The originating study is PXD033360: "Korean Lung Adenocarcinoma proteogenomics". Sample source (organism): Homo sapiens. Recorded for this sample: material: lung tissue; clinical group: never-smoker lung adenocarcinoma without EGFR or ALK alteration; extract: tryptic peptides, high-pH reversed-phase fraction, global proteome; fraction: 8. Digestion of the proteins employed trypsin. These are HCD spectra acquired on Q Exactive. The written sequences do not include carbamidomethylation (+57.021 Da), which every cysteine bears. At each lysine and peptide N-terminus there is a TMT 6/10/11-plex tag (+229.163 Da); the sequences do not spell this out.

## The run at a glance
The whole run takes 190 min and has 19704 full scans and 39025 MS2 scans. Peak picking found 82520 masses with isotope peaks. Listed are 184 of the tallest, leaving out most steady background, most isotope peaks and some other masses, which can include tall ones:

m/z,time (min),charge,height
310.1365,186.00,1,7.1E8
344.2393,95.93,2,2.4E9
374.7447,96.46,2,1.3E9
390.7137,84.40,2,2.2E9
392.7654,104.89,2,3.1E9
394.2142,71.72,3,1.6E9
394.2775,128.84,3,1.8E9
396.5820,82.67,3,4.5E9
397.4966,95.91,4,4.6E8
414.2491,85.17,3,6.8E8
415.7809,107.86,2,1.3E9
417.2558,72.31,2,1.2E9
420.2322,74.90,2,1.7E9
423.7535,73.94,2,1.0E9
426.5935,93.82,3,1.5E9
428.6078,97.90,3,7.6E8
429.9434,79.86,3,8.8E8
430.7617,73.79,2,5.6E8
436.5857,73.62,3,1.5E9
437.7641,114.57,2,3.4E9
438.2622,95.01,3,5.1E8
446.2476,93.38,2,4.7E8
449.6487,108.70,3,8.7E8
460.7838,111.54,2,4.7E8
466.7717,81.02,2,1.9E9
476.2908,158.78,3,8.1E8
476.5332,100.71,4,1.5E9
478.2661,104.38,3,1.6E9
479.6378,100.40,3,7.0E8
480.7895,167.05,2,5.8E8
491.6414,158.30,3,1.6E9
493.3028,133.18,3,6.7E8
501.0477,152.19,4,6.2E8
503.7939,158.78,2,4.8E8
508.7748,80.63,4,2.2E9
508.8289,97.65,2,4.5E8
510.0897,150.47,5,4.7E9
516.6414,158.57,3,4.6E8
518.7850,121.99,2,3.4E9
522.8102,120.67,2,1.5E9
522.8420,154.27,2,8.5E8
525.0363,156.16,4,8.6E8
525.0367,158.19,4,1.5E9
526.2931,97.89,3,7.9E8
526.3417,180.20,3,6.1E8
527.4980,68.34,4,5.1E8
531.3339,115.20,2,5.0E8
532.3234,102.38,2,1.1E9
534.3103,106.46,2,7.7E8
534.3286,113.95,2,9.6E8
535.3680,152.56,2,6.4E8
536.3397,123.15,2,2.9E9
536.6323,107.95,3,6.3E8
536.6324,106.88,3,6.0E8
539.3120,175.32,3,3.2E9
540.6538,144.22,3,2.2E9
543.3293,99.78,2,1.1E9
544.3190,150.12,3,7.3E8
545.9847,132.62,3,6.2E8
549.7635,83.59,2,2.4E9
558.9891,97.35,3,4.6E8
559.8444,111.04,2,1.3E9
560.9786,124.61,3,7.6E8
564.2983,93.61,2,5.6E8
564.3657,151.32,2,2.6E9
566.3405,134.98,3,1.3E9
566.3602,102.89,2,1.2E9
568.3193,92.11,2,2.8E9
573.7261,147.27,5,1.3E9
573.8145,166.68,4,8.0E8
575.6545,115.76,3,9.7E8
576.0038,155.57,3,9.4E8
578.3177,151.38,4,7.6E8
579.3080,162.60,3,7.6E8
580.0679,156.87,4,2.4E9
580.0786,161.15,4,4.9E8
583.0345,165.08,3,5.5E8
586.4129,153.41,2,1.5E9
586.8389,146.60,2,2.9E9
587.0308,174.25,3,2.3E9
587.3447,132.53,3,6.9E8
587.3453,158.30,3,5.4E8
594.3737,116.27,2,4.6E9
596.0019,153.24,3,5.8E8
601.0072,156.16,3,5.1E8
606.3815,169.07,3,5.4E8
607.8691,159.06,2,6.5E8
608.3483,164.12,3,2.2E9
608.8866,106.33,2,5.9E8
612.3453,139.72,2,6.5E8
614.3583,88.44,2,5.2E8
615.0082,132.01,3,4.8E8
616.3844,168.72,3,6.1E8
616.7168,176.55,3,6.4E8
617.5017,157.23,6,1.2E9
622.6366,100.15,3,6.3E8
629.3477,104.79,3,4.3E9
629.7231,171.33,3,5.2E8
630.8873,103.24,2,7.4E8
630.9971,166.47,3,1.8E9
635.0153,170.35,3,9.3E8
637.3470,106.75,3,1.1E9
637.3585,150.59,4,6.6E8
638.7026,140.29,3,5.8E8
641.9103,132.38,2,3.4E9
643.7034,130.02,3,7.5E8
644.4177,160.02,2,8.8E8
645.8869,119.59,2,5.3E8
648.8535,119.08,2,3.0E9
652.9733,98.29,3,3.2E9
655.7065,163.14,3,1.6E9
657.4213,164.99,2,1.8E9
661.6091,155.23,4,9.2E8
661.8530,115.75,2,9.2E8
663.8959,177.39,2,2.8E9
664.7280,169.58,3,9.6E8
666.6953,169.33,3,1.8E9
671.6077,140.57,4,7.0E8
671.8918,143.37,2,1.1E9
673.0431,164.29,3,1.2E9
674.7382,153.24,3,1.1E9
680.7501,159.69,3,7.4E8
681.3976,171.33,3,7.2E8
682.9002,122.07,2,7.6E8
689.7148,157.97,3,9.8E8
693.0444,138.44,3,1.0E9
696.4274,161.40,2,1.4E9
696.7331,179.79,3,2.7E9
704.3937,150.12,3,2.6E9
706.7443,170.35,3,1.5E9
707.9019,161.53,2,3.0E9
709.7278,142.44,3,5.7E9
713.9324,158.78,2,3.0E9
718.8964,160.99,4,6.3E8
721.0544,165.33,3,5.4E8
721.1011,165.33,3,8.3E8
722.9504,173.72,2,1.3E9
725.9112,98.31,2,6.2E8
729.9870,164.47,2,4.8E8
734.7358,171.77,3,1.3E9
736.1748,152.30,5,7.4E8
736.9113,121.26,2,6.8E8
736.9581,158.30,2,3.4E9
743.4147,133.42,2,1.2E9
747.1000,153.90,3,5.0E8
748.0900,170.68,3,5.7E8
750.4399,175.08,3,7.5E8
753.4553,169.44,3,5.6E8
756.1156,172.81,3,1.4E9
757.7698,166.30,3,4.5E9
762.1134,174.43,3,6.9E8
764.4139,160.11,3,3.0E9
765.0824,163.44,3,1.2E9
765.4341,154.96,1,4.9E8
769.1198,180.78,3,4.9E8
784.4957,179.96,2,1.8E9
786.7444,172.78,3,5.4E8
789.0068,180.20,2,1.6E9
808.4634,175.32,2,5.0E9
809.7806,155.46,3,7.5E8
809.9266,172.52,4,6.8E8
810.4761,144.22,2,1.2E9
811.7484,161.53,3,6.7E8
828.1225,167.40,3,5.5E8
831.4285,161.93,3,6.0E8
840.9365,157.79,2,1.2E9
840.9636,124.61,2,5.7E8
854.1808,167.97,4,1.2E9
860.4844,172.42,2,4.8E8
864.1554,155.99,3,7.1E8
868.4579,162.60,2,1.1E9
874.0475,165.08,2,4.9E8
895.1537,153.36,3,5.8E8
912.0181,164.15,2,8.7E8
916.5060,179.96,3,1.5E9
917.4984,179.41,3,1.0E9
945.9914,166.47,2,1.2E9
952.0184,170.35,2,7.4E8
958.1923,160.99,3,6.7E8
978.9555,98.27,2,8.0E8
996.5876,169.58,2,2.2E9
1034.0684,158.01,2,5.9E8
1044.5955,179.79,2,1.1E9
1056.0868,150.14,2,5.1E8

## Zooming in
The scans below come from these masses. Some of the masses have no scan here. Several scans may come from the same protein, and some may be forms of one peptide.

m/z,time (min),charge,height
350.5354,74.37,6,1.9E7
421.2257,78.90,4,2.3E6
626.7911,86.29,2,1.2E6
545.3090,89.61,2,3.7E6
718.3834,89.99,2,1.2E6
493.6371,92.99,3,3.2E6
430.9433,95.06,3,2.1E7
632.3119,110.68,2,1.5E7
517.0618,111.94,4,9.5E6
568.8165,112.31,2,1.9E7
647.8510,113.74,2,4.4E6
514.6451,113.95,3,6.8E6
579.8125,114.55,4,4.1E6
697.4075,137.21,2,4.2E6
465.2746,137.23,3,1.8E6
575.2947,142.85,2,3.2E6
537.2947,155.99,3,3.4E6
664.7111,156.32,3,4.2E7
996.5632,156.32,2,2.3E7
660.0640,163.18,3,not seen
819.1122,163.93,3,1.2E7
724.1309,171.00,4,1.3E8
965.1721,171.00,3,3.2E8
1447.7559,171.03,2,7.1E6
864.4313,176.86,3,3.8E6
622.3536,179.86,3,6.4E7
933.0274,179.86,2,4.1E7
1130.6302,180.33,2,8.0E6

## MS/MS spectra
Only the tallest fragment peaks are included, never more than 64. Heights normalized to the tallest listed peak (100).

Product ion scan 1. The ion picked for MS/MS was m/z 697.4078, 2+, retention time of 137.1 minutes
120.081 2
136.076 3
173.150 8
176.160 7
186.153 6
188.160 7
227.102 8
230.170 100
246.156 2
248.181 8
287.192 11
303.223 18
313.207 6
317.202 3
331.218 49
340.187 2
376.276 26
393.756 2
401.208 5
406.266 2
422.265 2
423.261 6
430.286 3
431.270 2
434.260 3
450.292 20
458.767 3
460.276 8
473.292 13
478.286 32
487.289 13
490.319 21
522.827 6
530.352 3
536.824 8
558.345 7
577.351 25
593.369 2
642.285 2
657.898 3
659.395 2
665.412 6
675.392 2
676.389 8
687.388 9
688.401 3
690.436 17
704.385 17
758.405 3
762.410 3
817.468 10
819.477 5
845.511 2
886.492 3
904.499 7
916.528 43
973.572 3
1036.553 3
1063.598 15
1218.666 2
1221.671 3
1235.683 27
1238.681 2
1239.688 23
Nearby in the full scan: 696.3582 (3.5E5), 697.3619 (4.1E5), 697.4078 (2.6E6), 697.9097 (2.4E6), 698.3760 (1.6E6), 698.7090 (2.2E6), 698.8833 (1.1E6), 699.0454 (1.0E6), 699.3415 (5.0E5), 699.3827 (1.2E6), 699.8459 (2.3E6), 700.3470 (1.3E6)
Possible sequences:
1) TFPELSNK (99%)
Annotation: y1 = 376.28, y2 = 490.32, y3 = 577.35, y4 = 690.44, y5 = 819.48, y6 = 916.53, y6++ = 458.77, y7 = 1063.60, b1 = 331.22, b2 = 478.29, b4 = 704.39, b5 = 817.47, b6 = 904.50, y2-NH3 = 473.29, b2-H2O = 460.28, b6-H2O = 886.49, a1 = 303.22, a2 = 450.29, a4 = 676.39, p-H2O++ = 688.40, PE internal = 227.10, PEL internal = 340.19, F immonium = 120.08, tag ion = 230.17

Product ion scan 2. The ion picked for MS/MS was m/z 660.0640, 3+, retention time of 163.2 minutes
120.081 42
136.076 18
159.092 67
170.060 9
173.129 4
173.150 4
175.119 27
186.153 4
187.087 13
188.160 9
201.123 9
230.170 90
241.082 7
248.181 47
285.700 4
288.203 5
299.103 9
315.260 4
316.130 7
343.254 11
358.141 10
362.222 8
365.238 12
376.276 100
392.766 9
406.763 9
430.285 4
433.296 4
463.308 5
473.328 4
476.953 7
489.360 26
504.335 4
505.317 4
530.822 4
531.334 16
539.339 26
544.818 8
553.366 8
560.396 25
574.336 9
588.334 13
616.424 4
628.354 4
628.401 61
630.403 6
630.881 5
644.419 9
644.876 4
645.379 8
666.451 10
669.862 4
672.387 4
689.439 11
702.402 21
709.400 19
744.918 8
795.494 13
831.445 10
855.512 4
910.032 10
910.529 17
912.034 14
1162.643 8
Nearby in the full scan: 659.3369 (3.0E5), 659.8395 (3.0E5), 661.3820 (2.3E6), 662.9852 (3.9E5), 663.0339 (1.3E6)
Possible sequences:
1) LARLEFESLEALK via the M+1 peak (99%)
Annotation: y1 = 376.28, y2 = 489.36, y3 = 560.40, y4 = 689.44, b1 = 343.25, b3++ = 285.70, b5++ = 406.76, b7++ = 544.82, b8++ = 588.33, b9++ = 644.88, b10++ = 709.40, b11++ = 744.92, y8-H2O++ = 574.34, b3-NH3 = 553.37, b4-NH3 = 666.45, b5-NH3 = 795.49, a1 = 315.26, F immonium = 120.08, tag ion = 230.17, b9++ iso1 = 645.38

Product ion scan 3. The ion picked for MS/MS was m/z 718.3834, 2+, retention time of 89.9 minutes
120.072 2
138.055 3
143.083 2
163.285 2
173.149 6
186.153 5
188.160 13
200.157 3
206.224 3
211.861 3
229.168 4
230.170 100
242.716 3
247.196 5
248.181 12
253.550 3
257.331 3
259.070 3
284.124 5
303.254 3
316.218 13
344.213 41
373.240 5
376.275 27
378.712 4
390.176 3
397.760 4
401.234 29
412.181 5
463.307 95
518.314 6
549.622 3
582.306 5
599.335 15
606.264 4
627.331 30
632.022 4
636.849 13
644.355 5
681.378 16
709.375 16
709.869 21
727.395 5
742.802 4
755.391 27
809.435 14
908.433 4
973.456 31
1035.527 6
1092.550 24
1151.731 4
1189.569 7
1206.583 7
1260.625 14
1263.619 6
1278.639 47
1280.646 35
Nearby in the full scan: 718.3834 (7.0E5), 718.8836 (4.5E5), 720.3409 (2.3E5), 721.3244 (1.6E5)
Possible sequences:
1) NGPEQW(diox)SK (90%)
Annotation: y1 = 376.28, y2 = 463.31, y3 = 681.38, y4 = 809.44, y6 = 1035.53, y7 = 1092.55, b1 = 344.21, b2 = 401.23, b4 = 627.33, b5 = 755.39, b6 = 973.46, a1 = 316.22, a2 = 373.24, a4 = 599.34, a5 = 727.40, p-H2O++ = 709.38, p-NH3++ = 709.87, GPE internal = 284.12, GPEQ internal = 412.18, tag ion = 230.17

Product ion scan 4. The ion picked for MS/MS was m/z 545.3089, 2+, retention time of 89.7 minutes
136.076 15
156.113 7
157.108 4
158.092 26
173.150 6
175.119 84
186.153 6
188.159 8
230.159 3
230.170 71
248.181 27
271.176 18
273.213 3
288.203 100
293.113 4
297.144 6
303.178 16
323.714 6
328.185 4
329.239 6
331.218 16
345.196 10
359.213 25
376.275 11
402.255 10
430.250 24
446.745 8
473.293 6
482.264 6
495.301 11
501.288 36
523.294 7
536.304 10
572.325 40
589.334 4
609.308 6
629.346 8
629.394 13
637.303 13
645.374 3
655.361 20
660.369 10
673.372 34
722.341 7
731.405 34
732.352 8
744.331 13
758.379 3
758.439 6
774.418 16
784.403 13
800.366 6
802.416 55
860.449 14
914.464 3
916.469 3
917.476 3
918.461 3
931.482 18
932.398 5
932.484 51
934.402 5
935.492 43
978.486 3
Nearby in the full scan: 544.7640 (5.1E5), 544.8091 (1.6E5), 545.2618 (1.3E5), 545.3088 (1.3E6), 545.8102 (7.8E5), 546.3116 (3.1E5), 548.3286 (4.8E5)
Possible sequences:
1) EAAATEIR (99%)
Annotation: y1 = 175.12, y2 = 288.20, y5 = 589.33, y6 = 660.37, y7 = 731.41, b1 = 359.21, b2 = 430.25, b3 = 501.29, b4 = 572.33, b5 = 673.37, b6 = 802.42, y1-H2O = 157.11, y1-NH3 = 158.09, y2-NH3 = 271.18, b5-H2O = 655.36, b6-H2O = 784.40, a1 = 331.22, a2 = 402.26, a3 = 473.29, a5 = 645.37, a6 = 774.42, p-H2O++ = 536.30, tag ion = 230.17

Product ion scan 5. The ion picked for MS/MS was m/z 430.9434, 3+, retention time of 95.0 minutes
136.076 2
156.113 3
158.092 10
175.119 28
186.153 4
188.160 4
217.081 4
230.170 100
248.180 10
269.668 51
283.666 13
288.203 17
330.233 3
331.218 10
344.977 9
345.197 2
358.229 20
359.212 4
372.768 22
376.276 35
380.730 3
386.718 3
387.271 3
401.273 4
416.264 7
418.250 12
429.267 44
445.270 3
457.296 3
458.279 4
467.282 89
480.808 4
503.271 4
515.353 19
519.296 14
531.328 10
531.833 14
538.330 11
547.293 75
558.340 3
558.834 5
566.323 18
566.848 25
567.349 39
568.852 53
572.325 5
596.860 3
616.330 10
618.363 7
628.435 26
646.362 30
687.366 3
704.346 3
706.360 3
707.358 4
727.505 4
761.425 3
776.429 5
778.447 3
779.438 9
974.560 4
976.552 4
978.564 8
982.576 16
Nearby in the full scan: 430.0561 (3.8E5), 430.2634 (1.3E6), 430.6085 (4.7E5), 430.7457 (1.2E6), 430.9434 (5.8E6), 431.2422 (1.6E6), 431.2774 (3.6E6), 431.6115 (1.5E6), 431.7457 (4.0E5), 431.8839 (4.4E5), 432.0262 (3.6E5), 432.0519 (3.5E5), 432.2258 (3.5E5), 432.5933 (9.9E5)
Possible sequences:
1) TSEVLRK (60%)
Annotation: y1 = 376.28, y4++ = 372.77, y6++ = 480.81, b1 = 331.22, b2 = 418.25, b3 = 547.29, b4 = 646.36, b6++ = 458.28, y2-NH3 = 515.35, y3-NH3 = 628.44, y4-NH3 = 727.51, a3 = 519.30, a4 = 618.36, tag ion = 230.17

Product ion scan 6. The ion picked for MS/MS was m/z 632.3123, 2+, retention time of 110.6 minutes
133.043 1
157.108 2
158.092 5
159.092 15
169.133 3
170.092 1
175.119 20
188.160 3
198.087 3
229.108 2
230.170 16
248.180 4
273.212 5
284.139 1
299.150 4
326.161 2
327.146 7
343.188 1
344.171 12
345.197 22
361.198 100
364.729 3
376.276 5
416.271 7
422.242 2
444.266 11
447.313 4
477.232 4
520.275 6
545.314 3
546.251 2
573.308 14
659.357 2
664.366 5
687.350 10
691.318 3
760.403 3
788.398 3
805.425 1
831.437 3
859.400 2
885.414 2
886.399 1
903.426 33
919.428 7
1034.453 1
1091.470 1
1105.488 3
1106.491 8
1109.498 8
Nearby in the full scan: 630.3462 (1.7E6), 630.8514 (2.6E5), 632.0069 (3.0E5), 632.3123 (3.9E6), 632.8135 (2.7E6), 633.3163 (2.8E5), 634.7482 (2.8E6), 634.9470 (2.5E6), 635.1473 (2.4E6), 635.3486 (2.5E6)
Possible sequences:
1) DVENTDWR (99%)
Annotation: y1 = 175.12, y2 = 361.20, y5 = 691.32, y7 = 919.43, b1 = 345.20, b2 = 444.27, b3 = 573.31, b4 = 687.35, b5 = 788.40, b6 = 903.43, y1-H2O = 157.11, y1-NH3 = 158.09, y2-H2O = 343.19, y2-NH3 = 344.17, b6-H2O = 885.41, b6-NH3 = 886.40, a2 = 416.27, a3 = 545.31, a4 = 659.36, a5 = 760.40, W immonium = 159.09, tag ion = 230.17

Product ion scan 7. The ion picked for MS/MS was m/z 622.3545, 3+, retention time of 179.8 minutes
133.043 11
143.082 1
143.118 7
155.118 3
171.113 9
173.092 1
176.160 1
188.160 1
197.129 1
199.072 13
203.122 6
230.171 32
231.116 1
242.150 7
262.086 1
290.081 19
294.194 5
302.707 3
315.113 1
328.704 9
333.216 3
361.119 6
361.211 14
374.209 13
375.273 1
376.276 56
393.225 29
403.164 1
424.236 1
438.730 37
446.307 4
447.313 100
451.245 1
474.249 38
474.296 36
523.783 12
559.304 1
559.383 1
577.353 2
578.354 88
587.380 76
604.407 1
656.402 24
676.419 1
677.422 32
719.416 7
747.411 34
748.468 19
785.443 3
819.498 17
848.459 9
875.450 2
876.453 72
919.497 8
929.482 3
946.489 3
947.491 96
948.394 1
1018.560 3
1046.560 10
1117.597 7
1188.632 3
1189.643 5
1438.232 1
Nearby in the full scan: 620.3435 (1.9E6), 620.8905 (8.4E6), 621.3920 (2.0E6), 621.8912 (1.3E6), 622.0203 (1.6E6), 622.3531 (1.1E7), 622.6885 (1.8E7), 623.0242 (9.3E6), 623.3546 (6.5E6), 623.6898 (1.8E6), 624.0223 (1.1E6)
Possible sequences:
1) MLLCEAVAAVMAK (99%)
Annotation: y1 = 376.28, y2 = 447.31, y3 = 578.35, y4 = 677.42, y6 = 819.50, b1 = 361.21, b2 = 474.30, b3 = 587.38, b4 = 747.41, b5 = 876.45, b6 = 947.49, b7 = 1046.56, b8 = 1117.60, b9 = 1188.63, b6-H2O = 929.48, a1 = 333.22, a3 = 559.38, a4 = 719.42, a5 = 848.46, a6 = 919.50, a7 = 1018.56, AA internal = 143.08, AV-CO internal = 143.12, AV internal = 171.11, VM-CO internal = 203.12, VM internal = 231.12, AVA internal = 242.15, CE-CO internal = 262.09, CE internal = 290.08, CEA internal = 361.12, LCE internal = 403.16, C(cam) immonium = 133.04, tag ion = 230.17, b9 iso1 = 1189.64

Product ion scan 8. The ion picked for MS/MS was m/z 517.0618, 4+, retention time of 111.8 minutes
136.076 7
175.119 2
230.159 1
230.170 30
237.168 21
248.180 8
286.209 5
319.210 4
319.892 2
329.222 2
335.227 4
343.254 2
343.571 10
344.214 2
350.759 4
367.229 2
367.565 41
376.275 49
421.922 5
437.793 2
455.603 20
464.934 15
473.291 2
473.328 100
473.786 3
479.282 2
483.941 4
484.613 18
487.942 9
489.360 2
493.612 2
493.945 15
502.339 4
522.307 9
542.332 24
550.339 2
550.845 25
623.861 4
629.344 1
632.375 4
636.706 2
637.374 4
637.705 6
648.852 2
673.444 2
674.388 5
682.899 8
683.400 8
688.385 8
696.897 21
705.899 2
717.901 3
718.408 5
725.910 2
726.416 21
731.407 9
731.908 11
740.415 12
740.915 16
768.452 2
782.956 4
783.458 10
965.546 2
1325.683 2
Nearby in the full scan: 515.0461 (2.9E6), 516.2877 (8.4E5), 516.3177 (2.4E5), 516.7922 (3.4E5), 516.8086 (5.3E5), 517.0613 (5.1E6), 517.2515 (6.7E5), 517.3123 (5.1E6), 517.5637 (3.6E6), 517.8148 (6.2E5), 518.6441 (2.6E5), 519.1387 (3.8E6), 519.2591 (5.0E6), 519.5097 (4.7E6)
Possible sequences:
1) IKREDYESLPK (99%)
Annotation: y1 = 376.28, y2 = 473.33, y2++ = 237.17, y4 = 673.44, y6 = 965.55, b1 = 343.25, b2++ = 350.76, b3+++ = 286.21, b4+++ = 329.22, b5++ = 550.85, b5+++ = 367.57, b6++ = 632.38, b6+++ = 421.92, b7++ = 696.90, b7+++ = 464.93, b8++ = 740.42, b8+++ = 493.95, b5-NH3++ = 542.33, b6-NH3++ = 623.86, b7-NH3++ = 688.39, b8-H2O++ = 731.41, Y immonium = 136.08, tag ion = 230.17, b8-H2O++ iso1 = 731.91, b8++ iso1 = 740.92

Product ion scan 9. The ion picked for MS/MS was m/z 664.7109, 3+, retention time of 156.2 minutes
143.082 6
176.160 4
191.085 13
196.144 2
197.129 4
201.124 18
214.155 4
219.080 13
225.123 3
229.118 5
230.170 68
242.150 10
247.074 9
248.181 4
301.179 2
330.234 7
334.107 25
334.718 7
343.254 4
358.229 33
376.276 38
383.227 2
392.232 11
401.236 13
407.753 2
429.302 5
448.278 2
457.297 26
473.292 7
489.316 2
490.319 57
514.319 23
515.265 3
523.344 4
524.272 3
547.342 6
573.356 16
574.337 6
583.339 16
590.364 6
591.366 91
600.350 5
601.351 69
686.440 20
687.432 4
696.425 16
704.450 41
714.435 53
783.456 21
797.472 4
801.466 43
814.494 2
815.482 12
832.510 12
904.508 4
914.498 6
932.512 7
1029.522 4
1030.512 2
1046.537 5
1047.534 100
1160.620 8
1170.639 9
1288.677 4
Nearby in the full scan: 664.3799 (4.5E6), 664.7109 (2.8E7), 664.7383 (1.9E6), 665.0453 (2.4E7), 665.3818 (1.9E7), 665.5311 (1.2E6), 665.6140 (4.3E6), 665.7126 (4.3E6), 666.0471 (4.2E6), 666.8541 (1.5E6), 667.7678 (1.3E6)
Possible sequences:
1) QVGSISMDLQLTNK (99%)
Annotation: y1 = 376.28, y2 = 490.32, y3 = 591.37, y4 = 704.45, y5 = 832.51, b1 = 358.23, b2 = 457.30, b3 = 514.32, b4 = 601.35, b5 = 714.44, b6 = 801.47, b7 = 932.51, b8 = 1047.53, b9 = 1160.62, b10 = 1288.68, y3-H2O = 573.36, y3-NH3 = 574.34, y4-H2O = 686.44, y5-H2O = 814.49, y5-NH3 = 815.48, y5-H2O++ = 407.75, b4-H2O = 583.34, b5-H2O = 696.43, b6-H2O = 783.46, b7-H2O = 914.50, b8-H2O = 1029.52, b8-NH3 = 1030.51, a1 = 330.23, a2 = 429.30, a7 = 904.51, SM-CO internal = 191.09, SI internal = 201.12, LQ-CO internal = 214.16, SM internal = 219.08, DL internal = 229.12, LQ internal = 242.15, MD internal = 247.07, SMD internal = 334.11, tag ion = 230.17

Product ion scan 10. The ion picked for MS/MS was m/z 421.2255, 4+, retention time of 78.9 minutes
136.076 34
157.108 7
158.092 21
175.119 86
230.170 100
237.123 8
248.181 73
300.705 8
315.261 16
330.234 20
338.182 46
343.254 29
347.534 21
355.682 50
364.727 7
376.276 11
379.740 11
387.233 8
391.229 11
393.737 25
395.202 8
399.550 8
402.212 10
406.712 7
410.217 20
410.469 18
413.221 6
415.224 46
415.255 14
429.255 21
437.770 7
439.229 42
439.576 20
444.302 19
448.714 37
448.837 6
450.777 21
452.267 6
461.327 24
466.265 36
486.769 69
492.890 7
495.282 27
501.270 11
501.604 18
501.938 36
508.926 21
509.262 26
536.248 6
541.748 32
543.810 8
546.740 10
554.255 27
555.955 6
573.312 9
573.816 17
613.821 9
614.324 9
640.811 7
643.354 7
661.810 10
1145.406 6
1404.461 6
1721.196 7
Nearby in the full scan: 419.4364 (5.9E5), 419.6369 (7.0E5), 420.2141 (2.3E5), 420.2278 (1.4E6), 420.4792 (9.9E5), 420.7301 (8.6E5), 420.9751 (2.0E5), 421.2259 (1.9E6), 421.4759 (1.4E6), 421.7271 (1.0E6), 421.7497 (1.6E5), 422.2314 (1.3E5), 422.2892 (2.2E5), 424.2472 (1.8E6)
Possible sequences:
1) LTRGEADRDTYR (99%)
Annotation: y1 = 175.12, y2 = 338.18, y3 = 439.23, y4 = 554.26, y5++ = 355.68, y7++ = 448.71, y9++ = 541.75, b1 = 343.25, b2 = 444.30, b3++ = 300.71, b5++ = 393.74, b6++ = 429.26, b7++ = 486.77, b9+++ = 415.22, y1-H2O = 157.11, y1-NH3 = 158.09, y4-H2O = 536.25, y11-NH3++ = 661.81, b9-NH3++ = 613.82, a1 = 315.26, Y immonium = 136.08, tag ion = 230.17, b9-NH3++ iso1 = 614.32

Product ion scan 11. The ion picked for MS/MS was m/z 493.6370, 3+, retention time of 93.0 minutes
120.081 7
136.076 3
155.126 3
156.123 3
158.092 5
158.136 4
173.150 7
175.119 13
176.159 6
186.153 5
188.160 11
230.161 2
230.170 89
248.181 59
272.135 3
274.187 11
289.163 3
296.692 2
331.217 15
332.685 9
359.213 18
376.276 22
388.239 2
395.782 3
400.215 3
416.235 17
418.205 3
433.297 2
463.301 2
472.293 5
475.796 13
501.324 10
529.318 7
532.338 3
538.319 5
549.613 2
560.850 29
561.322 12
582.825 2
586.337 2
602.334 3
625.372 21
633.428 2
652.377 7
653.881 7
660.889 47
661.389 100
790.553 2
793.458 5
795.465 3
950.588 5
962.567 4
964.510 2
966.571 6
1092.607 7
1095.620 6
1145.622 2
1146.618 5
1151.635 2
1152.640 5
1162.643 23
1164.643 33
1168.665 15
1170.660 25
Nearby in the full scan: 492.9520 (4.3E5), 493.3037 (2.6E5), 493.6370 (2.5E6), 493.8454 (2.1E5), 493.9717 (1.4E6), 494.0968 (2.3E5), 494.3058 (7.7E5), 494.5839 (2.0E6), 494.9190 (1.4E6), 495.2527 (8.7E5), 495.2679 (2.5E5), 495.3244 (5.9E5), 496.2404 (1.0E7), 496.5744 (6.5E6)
Possible sequences:
1) EGICGKK (50%)
2) EGLCGKK (50%)
The I/L forms fit the peaks equally well.
Annotation, assuming the first: y1 = 376.28, y3 = 790.55, y3++ = 395.78, y4 = 950.59, y4++ = 475.80, y5++ = 532.34, y6++ = 560.85, b1 = 359.21, b2 = 416.24, b3 = 529.32, a1 = 331.22, a2 = 388.24, a3 = 501.32, tag ion = 230.17

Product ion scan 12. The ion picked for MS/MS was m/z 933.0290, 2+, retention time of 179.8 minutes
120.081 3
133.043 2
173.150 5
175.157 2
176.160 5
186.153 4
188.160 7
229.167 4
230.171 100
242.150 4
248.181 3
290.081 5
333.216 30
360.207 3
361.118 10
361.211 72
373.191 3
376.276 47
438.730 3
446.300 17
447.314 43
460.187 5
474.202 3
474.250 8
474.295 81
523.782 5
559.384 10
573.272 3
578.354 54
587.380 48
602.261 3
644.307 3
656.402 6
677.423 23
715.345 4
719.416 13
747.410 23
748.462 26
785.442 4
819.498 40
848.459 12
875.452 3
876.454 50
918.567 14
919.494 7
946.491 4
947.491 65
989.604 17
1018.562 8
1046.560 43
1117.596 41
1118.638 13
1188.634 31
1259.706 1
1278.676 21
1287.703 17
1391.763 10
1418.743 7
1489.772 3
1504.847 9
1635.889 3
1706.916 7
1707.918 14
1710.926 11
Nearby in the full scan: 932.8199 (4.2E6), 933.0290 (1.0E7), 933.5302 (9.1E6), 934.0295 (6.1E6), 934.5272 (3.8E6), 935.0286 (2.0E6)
The same neutral mass as scan 7, at another charge and at about the same time. Shared peaks include scan 7's b7, b8, b9, y1, y2, y3, y4 and y6.
Possible sequences:
1) MLLCEAVAAVMAK (99%)
Annotation: y1 = 376.28, y2 = 447.31, y3 = 578.35, y4 = 677.42, y5 = 748.46, y6 = 819.50, y7 = 918.57, y8 = 989.60, y9 = 1118.64, y10 = 1278.68, y11 = 1391.76, y12 = 1504.85, b1 = 361.21, b2 = 474.30, b3 = 587.38, b4 = 747.41, b5 = 876.45, b6 = 947.49, b7 = 1046.56, b8 = 1117.60, b9 = 1188.63, b10 = 1287.70, b11 = 1418.74, b12 = 1489.77, a1 = 333.22, a2 = 446.30, a3 = 559.38, a4 = 719.42, a5 = 848.46, a6 = 919.49, a7 = 1018.56, a10 = 1259.71, AVA internal = 242.15, CE internal = 290.08, CEA internal = 361.12, AAVM internal = 373.19, CEAV internal = 460.19, LCEA internal = 474.20, C(cam) immonium = 133.04, tag ion = 230.17

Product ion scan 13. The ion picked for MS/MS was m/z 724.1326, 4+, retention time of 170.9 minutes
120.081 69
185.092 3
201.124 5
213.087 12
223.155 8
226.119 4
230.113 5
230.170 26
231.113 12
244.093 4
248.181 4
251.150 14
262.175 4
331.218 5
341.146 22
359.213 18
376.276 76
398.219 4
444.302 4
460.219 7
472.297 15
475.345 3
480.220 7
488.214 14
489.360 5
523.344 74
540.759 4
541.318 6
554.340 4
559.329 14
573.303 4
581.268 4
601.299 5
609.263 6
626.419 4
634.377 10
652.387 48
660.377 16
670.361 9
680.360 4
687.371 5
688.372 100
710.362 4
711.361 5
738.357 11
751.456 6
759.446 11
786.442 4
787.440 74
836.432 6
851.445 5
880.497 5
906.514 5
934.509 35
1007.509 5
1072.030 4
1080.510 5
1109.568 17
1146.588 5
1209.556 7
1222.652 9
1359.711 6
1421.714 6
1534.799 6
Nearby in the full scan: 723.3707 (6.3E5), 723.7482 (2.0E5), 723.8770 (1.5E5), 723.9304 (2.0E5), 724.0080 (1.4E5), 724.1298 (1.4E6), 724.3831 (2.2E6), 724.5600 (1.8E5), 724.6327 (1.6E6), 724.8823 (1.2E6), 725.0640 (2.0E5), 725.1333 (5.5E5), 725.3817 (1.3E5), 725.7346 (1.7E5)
Possible sequences:
1) EISEVFPDQFIHLGGDEVEFK (99%)
Annotation: y1 = 376.28, y2 = 523.34, y2++ = 262.18, y3 = 652.39, y4 = 751.46, y5 = 880.50, y8 = 1109.57, y9 = 1222.65, y10 = 1359.71, y10++ = 680.36, b1 = 359.21, b2 = 472.30, b3 = 559.33, b4 = 688.37, b5 = 787.44, b6 = 934.51, b8 = 1146.59, b10 = 1421.71, b11 = 1534.80, b12++ = 836.43, b16++ = 1007.51, b17++ = 1072.03, y3-H2O = 634.38, b3-H2O = 541.32, b4-H2O = 670.36, a1 = 331.22, a2 = 444.30, a4 = 660.38, a5 = 759.45, a6 = 906.51, PD-CO internal = 185.09, IS internal = 201.12, PD internal = 213.09, IH-CO internal = 223.16, DQ internal = 244.09, IH internal = 251.15, PDQ internal = 341.15, FIH internal = 398.22, FPDQ internal = 488.21, PDQFI internal = 601.30, PDQFIH internal = 738.36, F immonium = 120.08, tag ion = 230.17

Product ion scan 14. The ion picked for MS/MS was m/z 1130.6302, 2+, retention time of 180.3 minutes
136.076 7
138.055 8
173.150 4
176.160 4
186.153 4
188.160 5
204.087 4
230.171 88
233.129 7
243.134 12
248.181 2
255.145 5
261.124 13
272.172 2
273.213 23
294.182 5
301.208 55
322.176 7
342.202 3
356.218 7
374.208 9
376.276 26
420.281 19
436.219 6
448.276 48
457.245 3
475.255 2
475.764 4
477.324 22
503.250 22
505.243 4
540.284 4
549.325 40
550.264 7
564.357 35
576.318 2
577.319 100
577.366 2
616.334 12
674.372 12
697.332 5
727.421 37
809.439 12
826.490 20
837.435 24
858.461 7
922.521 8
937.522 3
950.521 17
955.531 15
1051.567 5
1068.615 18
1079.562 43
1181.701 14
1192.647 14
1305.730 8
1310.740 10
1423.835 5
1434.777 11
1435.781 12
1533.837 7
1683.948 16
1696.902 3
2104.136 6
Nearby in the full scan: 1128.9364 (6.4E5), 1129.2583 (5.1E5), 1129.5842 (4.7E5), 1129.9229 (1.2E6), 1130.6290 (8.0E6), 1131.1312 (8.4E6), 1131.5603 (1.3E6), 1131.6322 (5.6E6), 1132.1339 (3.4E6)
Possible sequences:
1) AFEPYLEILEVYSTK (99%)
Annotation: y1 = 376.28, y2 = 477.32, y3 = 564.36, y4 = 727.42, y5 = 826.49, y6 = 955.53, y7 = 1068.62, y8 = 1181.70, y9 = 1310.74, y10 = 1423.84, y12 = 1683.95, b1 = 301.21, b2 = 448.28, b3 = 577.32, b4 = 674.37, b5 = 837.44, b6 = 950.52, b7 = 1079.56, b8 = 1192.65, b9 = 1305.73, b10 = 1434.78, b11 = 1533.84, b12 = 1696.90, y6-H2O = 937.52, a1 = 273.21, a2 = 420.28, a3 = 549.33, a5 = 809.44, a6 = 922.52, a7 = 1051.57, PY-CO internal = 233.13, LE internal = 243.13, PY internal = 261.12, LEV internal = 342.20, LEI internal = 356.22, PYL internal = 374.21, EPYL internal = 503.25, PYLEI internal = 616.33, Y immonium = 136.08, tag ion = 230.17, b10 iso1 = 1435.78

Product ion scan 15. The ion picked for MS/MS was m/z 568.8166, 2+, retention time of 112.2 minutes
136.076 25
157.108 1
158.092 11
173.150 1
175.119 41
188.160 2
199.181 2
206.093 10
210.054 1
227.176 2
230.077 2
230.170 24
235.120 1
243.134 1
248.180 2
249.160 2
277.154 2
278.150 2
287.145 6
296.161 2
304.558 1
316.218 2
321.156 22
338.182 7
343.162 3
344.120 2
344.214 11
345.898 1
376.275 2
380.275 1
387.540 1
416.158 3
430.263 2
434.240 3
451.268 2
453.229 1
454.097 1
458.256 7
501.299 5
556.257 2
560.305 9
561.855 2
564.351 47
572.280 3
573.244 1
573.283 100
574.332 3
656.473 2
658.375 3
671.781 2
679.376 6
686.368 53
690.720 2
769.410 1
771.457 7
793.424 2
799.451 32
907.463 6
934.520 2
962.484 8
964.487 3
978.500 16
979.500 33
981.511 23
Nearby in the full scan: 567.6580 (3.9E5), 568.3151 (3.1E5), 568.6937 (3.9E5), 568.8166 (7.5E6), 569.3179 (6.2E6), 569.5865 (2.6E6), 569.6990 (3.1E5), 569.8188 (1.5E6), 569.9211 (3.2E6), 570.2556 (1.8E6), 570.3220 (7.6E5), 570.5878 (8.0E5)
Possible sequences:
1) NNDLLYR (99%)
Annotation: y1 = 175.12, y2 = 338.18, y3 = 451.27, y4 = 564.35, y5 = 679.38, y6 = 793.42, b1 = 344.21, b2 = 458.26, b3 = 573.28, b4 = 686.37, b5 = 799.45, y1-H2O = 157.11, y1-NH3 = 158.09, y2-NH3 = 321.16, y3-NH3 = 434.24, b3-NH3 = 556.26, a1 = 316.22, a2 = 430.26, a4 = 658.38, a5 = 771.46, p-NH3++ = 560.31, LL-CO internal = 199.18, LL internal = 227.18, ND internal = 230.08, LY-CO internal = 249.16, LY internal = 277.15, NDL internal = 343.16, Y immonium = 136.08, tag ion = 230.17

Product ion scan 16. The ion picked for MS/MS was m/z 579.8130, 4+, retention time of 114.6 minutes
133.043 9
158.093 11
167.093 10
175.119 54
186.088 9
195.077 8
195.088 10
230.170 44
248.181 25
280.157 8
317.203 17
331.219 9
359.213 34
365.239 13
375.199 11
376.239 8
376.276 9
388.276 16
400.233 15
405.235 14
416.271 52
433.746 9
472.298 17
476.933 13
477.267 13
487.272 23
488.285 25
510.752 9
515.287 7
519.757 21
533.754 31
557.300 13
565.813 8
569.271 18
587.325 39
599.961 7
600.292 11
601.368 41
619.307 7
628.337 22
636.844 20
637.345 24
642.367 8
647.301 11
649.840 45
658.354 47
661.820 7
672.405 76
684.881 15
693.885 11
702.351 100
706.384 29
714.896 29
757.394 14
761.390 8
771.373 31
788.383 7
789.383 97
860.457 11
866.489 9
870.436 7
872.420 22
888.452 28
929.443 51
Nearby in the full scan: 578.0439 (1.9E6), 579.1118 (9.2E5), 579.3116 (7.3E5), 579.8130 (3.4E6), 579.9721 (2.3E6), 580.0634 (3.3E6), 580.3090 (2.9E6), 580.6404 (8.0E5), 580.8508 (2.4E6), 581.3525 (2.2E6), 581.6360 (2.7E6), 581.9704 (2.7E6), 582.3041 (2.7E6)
Possible sequences:
1) EIDDSVLGQTGPYRRPQR (99%)
Annotation: y1 = 175.12, y3 = 400.23, y8++ = 515.29, y9++ = 565.81, y11++ = 658.35, y12++ = 714.90, y12+++ = 476.93, b1 = 359.21, b2 = 472.30, b3 = 587.33, b4 = 702.35, b5 = 789.38, b6 = 888.45, y1-NH3 = 158.09, y9-NH3++ = 557.30, y11-NH3++ = 649.84, y12-NH3++ = 706.38, b5-H2O = 771.37, b6-H2O = 870.44, a1 = 331.22, a5 = 761.39, a6 = 860.46, GQ internal = 186.09, tag ion = 230.17, y12+++ iso1 = 477.27
Likely also present: SVPEDDGHALLAER, 3+, precursor 579.97. Ions: y3 = 375.20, b2 = 416.27, y4 = 488.29, y5 = 601.37, b4 = 642.37, y6 = 672.41, b5 = 757.39, y8 = 866.49, b6 = 872.42, b7 = 929.44

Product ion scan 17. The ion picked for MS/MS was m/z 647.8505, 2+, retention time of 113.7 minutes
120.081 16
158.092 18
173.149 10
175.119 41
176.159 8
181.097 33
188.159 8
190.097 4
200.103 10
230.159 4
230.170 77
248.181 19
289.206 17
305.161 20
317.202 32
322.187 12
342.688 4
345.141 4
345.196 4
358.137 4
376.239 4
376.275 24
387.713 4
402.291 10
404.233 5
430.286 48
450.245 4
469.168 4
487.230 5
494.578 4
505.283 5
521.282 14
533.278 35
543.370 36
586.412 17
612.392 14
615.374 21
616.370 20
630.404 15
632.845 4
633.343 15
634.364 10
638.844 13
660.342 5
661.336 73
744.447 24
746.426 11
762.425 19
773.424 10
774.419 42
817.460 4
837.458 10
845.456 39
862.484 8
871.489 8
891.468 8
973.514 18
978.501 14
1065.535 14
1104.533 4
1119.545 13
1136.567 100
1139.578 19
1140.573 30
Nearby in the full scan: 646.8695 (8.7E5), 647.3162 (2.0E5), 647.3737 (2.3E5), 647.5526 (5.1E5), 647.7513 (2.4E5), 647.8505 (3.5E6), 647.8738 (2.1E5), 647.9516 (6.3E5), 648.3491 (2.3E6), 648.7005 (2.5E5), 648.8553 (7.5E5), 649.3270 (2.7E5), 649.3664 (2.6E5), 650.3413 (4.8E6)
Possible sequences:
1) SSEQLAQFR (99%)
Annotation: y1 = 175.12, y2 = 322.19, y3 = 450.25, y4 = 521.28, y5 = 634.36, y6 = 762.43, y7 = 891.47, y8 = 978.50, b1 = 317.20, b2 = 404.23, b3 = 533.28, b4 = 661.34, b5 = 774.42, b6 = 845.46, b7 = 973.51, y1-NH3 = 158.09, y2-NH3 = 305.16, a1 = 289.21, a2 = 376.24, a3 = 505.28, a4 = 633.34, a5 = 746.43, a6 = 817.46, p-H2O++ = 638.84, SEQ internal = 345.14, F immonium = 120.08, tag ion = 230.17

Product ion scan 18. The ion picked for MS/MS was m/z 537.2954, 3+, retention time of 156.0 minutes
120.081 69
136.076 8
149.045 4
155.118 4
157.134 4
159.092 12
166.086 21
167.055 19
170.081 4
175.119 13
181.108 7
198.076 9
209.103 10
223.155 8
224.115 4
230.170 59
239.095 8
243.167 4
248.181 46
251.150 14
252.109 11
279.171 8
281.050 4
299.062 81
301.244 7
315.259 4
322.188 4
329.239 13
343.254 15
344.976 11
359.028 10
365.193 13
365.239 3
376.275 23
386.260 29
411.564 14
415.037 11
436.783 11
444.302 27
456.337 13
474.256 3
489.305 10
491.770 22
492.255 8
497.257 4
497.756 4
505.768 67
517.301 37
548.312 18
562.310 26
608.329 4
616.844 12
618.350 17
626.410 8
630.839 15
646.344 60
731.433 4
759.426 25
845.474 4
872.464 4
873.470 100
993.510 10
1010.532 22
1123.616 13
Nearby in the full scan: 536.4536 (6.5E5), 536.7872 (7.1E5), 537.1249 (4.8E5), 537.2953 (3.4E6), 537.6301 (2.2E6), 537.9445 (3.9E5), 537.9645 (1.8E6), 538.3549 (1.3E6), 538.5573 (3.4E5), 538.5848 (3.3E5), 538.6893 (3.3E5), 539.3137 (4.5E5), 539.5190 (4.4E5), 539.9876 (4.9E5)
Possible sequences:
1) VGMEINHLHALF (99%)
Annotation: y1 = 166.09, y2 = 279.17, b1 = 329.24, b2 = 386.26, b3 = 517.30, b4 = 646.34, b5 = 759.43, b6 = 873.47, b7 = 1010.53, b7++ = 505.77, b8 = 1123.62, b8++ = 562.31, b9++ = 630.84, y8-NH3++ = 474.26, b7-NH3 = 993.51, b7-NH3++ = 497.26, a1 = 301.24, a3 = 489.31, a4 = 618.35, a5 = 731.43, a6 = 845.47, HA-CO internal = 181.11, HA internal = 209.10, HL-CO internal = 223.16, NH-CO internal = 224.12, HL internal = 251.15, NH internal = 252.11, LHA internal = 322.19, INH internal = 365.19, F immonium = 120.08, tag ion = 230.17, b7-NH3++ iso1 = 497.76

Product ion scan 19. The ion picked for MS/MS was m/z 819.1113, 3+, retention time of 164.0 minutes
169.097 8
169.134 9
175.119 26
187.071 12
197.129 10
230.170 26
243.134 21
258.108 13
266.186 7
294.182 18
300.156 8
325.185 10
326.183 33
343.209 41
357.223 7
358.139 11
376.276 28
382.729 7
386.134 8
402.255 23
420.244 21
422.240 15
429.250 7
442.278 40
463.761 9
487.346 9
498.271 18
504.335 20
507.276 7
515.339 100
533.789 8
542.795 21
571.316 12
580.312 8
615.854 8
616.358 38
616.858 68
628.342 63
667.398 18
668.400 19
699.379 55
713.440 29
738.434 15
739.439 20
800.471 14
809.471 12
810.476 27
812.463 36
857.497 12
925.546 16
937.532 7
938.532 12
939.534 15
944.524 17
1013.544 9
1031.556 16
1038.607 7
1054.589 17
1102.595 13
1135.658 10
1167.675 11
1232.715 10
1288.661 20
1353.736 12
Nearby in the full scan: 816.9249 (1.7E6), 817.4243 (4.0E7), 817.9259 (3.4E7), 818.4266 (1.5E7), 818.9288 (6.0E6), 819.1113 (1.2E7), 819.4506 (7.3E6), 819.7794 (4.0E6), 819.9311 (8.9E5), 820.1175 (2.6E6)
Possible sequences:
1) TALPTSGSSAGELELLAGEVPAR (99%)
Annotation: y1 = 175.12, y3 = 343.21, y4 = 442.28, y5 = 571.32, y6 = 628.34, y7 = 699.38, y8 = 812.46, y9 = 925.55, y10 = 1054.59, y11 = 1167.68, y13 = 1353.74, b2 = 402.26, b3 = 515.34, b5 = 713.44, b6 = 800.47, b7 = 857.50, b8 = 944.52, b9 = 1031.56, b10 = 1102.60, b12 = 1288.66, y3-NH3 = 326.18, b9-H2O = 1013.54, a3 = 487.35, PA internal = 169.10, VP-CO internal = 169.13, GE internal = 187.07, VP internal = 197.13, EL internal = 243.13, AGE internal = 258.11, GEL internal = 300.16, tag ion = 230.17

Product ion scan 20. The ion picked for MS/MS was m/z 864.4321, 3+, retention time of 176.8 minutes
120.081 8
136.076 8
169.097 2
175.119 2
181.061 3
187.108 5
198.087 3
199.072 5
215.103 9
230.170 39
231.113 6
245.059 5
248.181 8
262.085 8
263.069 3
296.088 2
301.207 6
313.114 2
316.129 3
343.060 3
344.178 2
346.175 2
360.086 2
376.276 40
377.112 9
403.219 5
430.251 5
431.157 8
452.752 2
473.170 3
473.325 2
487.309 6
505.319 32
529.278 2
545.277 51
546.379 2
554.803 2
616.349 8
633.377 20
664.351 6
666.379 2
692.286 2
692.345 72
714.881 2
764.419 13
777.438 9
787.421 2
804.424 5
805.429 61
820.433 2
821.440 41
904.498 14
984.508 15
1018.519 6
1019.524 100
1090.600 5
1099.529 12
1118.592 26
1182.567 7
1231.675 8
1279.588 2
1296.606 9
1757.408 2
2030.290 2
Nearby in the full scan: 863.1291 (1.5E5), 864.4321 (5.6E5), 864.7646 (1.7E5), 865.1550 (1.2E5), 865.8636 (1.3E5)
Possible sequences:
1) AEDFIVDVINM(ox)DYGMQEK (99%)
Annotation: y1 = 376.28, y2 = 505.32, y3 = 633.38, y4 = 764.42, y5 = 821.44, y6 = 984.51, y7 = 1099.53, b1 = 301.21, b2 = 430.25, b3 = 545.28, b4 = 692.35, b5 = 805.43, b6 = 904.50, b7 = 1019.52, b8 = 1118.59, b9 = 1231.68, y2-H2O = 487.31, y3-NH3 = 616.35, y8-CH4SO = 1182.57, y9-CH4SO = 1296.61, b5-H2O = 787.42, a4 = 664.35, a5 = 777.44, a8 = 1090.60, VD-CO internal = 187.11, VD internal = 215.10, NM(ox) internal = 262.09, M(ox)D internal = 263.07, NM(ox)D internal = 377.11, F immonium = 120.08, Y immonium = 136.08, tag ion = 230.17

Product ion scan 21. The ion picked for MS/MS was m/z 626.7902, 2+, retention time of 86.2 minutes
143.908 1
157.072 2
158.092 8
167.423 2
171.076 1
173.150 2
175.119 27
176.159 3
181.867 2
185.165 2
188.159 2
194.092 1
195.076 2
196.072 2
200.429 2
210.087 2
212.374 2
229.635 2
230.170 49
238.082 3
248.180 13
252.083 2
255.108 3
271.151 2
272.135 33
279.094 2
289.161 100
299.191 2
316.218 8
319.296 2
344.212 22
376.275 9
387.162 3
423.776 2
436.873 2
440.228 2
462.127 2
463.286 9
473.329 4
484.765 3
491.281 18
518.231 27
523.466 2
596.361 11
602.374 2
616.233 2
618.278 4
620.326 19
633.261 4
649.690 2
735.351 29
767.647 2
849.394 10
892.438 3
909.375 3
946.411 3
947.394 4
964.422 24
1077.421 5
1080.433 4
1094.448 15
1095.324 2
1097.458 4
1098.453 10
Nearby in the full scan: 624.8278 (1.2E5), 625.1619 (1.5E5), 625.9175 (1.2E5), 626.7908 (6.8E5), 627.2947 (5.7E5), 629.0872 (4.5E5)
Possible sequences:
1) NFEDNDNR (99%)
Annotation: y1 = 175.12, y2 = 289.16, y4 = 518.23, y5 = 633.26, y7 = 909.38, b1 = 344.21, b2 = 491.28, b3 = 620.33, b4 = 735.35, b5 = 849.39, b6 = 964.42, y1-NH3 = 158.09, y2-H2O = 271.15, y2-NH3 = 272.14, y3-NH3 = 387.16, y5-NH3 = 616.23, b6-H2O = 946.41, b6-NH3 = 947.39, a1 = 316.22, a2 = 463.29, p-NH3++ = 618.28, tag ion = 230.17

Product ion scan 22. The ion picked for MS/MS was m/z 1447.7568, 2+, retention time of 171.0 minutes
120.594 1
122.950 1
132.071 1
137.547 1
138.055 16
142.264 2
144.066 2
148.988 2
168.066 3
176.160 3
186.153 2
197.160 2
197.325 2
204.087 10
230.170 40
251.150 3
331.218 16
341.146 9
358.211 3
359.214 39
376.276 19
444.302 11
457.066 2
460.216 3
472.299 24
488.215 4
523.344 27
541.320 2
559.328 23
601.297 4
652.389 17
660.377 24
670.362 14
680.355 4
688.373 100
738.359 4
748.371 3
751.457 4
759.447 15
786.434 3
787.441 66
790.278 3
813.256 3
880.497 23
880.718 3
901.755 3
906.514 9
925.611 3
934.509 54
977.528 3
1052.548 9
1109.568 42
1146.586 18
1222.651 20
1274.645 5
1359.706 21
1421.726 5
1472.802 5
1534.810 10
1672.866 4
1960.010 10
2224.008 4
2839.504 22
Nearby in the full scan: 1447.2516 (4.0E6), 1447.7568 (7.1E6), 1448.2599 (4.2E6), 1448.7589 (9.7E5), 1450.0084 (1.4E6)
Possible sequences:
1) EISEVFPDQFIHLGGDEVEFK via the M+1 peak (99%)
Annotation: y1 = 376.28, y2 = 523.34, y3 = 652.39, y4 = 751.46, y5 = 880.50, y7 = 1052.55, y8 = 1109.57, y9 = 1222.65, y10 = 1359.71, y10++ = 680.36, y11 = 1472.80, y15 = 1960.01, b1 = 359.21, b2 = 472.30, b3 = 559.33, b4 = 688.37, b5 = 787.44, b6 = 934.51, b8 = 1146.59, b9 = 1274.65, b10 = 1421.73, b11 = 1534.81, y6-H2O = 977.53, b3-H2O = 541.32, b4-H2O = 670.36, a1 = 331.22, a2 = 444.30, a4 = 660.38, a5 = 759.45, a6 = 906.51, IH internal = 251.15, PDQ internal = 341.15, FPDQ internal = 488.22, PDQFI internal = 601.30, PDQFIH internal = 738.36, tag ion = 230.17

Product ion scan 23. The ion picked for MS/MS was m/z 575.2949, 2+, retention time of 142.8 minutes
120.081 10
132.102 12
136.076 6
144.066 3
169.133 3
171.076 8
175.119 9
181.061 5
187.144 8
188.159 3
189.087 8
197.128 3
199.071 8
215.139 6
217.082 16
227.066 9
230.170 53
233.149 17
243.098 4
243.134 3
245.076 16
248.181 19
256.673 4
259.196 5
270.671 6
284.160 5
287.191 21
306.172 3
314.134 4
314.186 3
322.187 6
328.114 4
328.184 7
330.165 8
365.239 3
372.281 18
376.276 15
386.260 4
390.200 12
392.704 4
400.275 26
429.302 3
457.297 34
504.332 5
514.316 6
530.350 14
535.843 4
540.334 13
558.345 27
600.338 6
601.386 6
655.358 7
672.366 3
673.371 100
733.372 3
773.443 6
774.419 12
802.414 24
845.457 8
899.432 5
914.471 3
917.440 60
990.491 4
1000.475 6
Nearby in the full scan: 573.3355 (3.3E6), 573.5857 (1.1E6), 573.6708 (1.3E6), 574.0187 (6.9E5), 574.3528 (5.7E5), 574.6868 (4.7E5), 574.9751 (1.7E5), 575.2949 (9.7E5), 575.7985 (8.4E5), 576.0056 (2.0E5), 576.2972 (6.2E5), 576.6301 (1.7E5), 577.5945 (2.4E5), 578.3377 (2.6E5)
Possible sequences: unidentified

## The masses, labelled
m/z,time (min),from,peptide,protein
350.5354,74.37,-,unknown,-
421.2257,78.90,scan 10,LTRGEADRDTYR,RPS10
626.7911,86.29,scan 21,NFEDNDNR,CA1
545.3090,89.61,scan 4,EAAATEIR,CTBP2
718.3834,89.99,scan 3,NGPEQW(diox)SK,CA1
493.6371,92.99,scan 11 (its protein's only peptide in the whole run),EGICGKK (I or L uncertain),CASP1 (or a close relative) (rests on one peptide)
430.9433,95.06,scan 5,TSEVLRK (uncertain),"TIMM44, if the peptide is right"
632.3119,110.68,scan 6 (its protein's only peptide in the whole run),DVENTDWR,SPINT1 (rests on one peptide)
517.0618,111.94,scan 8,IKREDYESLPK,SAMHD1
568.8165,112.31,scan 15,NNDLLYR,MYO1B (or a close relative)
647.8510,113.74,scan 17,SSEQLAQFR,CA1
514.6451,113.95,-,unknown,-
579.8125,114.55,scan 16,EIDDSVLGQTGPYRRPQR,TIMM44
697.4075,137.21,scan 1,TFPELSNK,HEXB
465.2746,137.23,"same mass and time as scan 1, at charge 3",TFPELSNK,HEXB
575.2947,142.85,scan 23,unknown,-
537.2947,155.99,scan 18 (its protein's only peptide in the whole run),VGMEINHLHALF,SEC23IP (rests on one peptide)
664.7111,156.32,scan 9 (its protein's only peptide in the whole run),QVGSISMDLQLTNK,AP1B1 (rests on one peptide)
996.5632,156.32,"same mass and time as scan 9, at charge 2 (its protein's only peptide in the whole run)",QVGSISMDLQLTNK,AP1B1 (rests on one peptide)
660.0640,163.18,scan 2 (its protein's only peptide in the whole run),LARLEFESLEALK via the M+1 peak,ANO10 (rests on one peptide)
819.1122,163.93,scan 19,TALPTSGSSAGELELLAGEVPAR,EPN1
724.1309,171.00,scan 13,EISEVFPDQFIHLGGDEVEFK,HEXB
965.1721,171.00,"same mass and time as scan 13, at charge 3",EISEVFPDQFIHLGGDEVEFK,HEXB
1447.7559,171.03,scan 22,EISEVFPDQFIHLGGDEVEFK via the M+1 peak,HEXB
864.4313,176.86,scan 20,AEDFIVDVINM(ox)DYGMQEK,SAMHD1
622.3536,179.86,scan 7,MLLCEAVAAVMAK,RARS1
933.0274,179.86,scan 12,MLLCEAVAAVMAK,RARS1
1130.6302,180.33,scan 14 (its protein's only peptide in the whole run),AFEPYLEILEVYSTK,SGPL1 (rests on one peptide)

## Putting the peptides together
- Scans 1, 13 and 22: 2 peptides of Beta-hexosaminidase subunit beta (HEXB, P07686). These scans cover residues 250-257 and 339-359 of its 556 residues.
- Scans 3, 17 and 21: 3 peptides of Carbonic anhydrase 1 (CA1, P00915). These scans cover residues 12-19, 70-77 and 220-228 of its 261 residues.
- Scans 8 and 20: 2 peptides of Deoxynucleoside triphosphate triphosphohydrolase SAMHD1 (SAMHD1, Q9Y3Z3). These scans cover residues 468-478 and 495-512 of its 626 residues.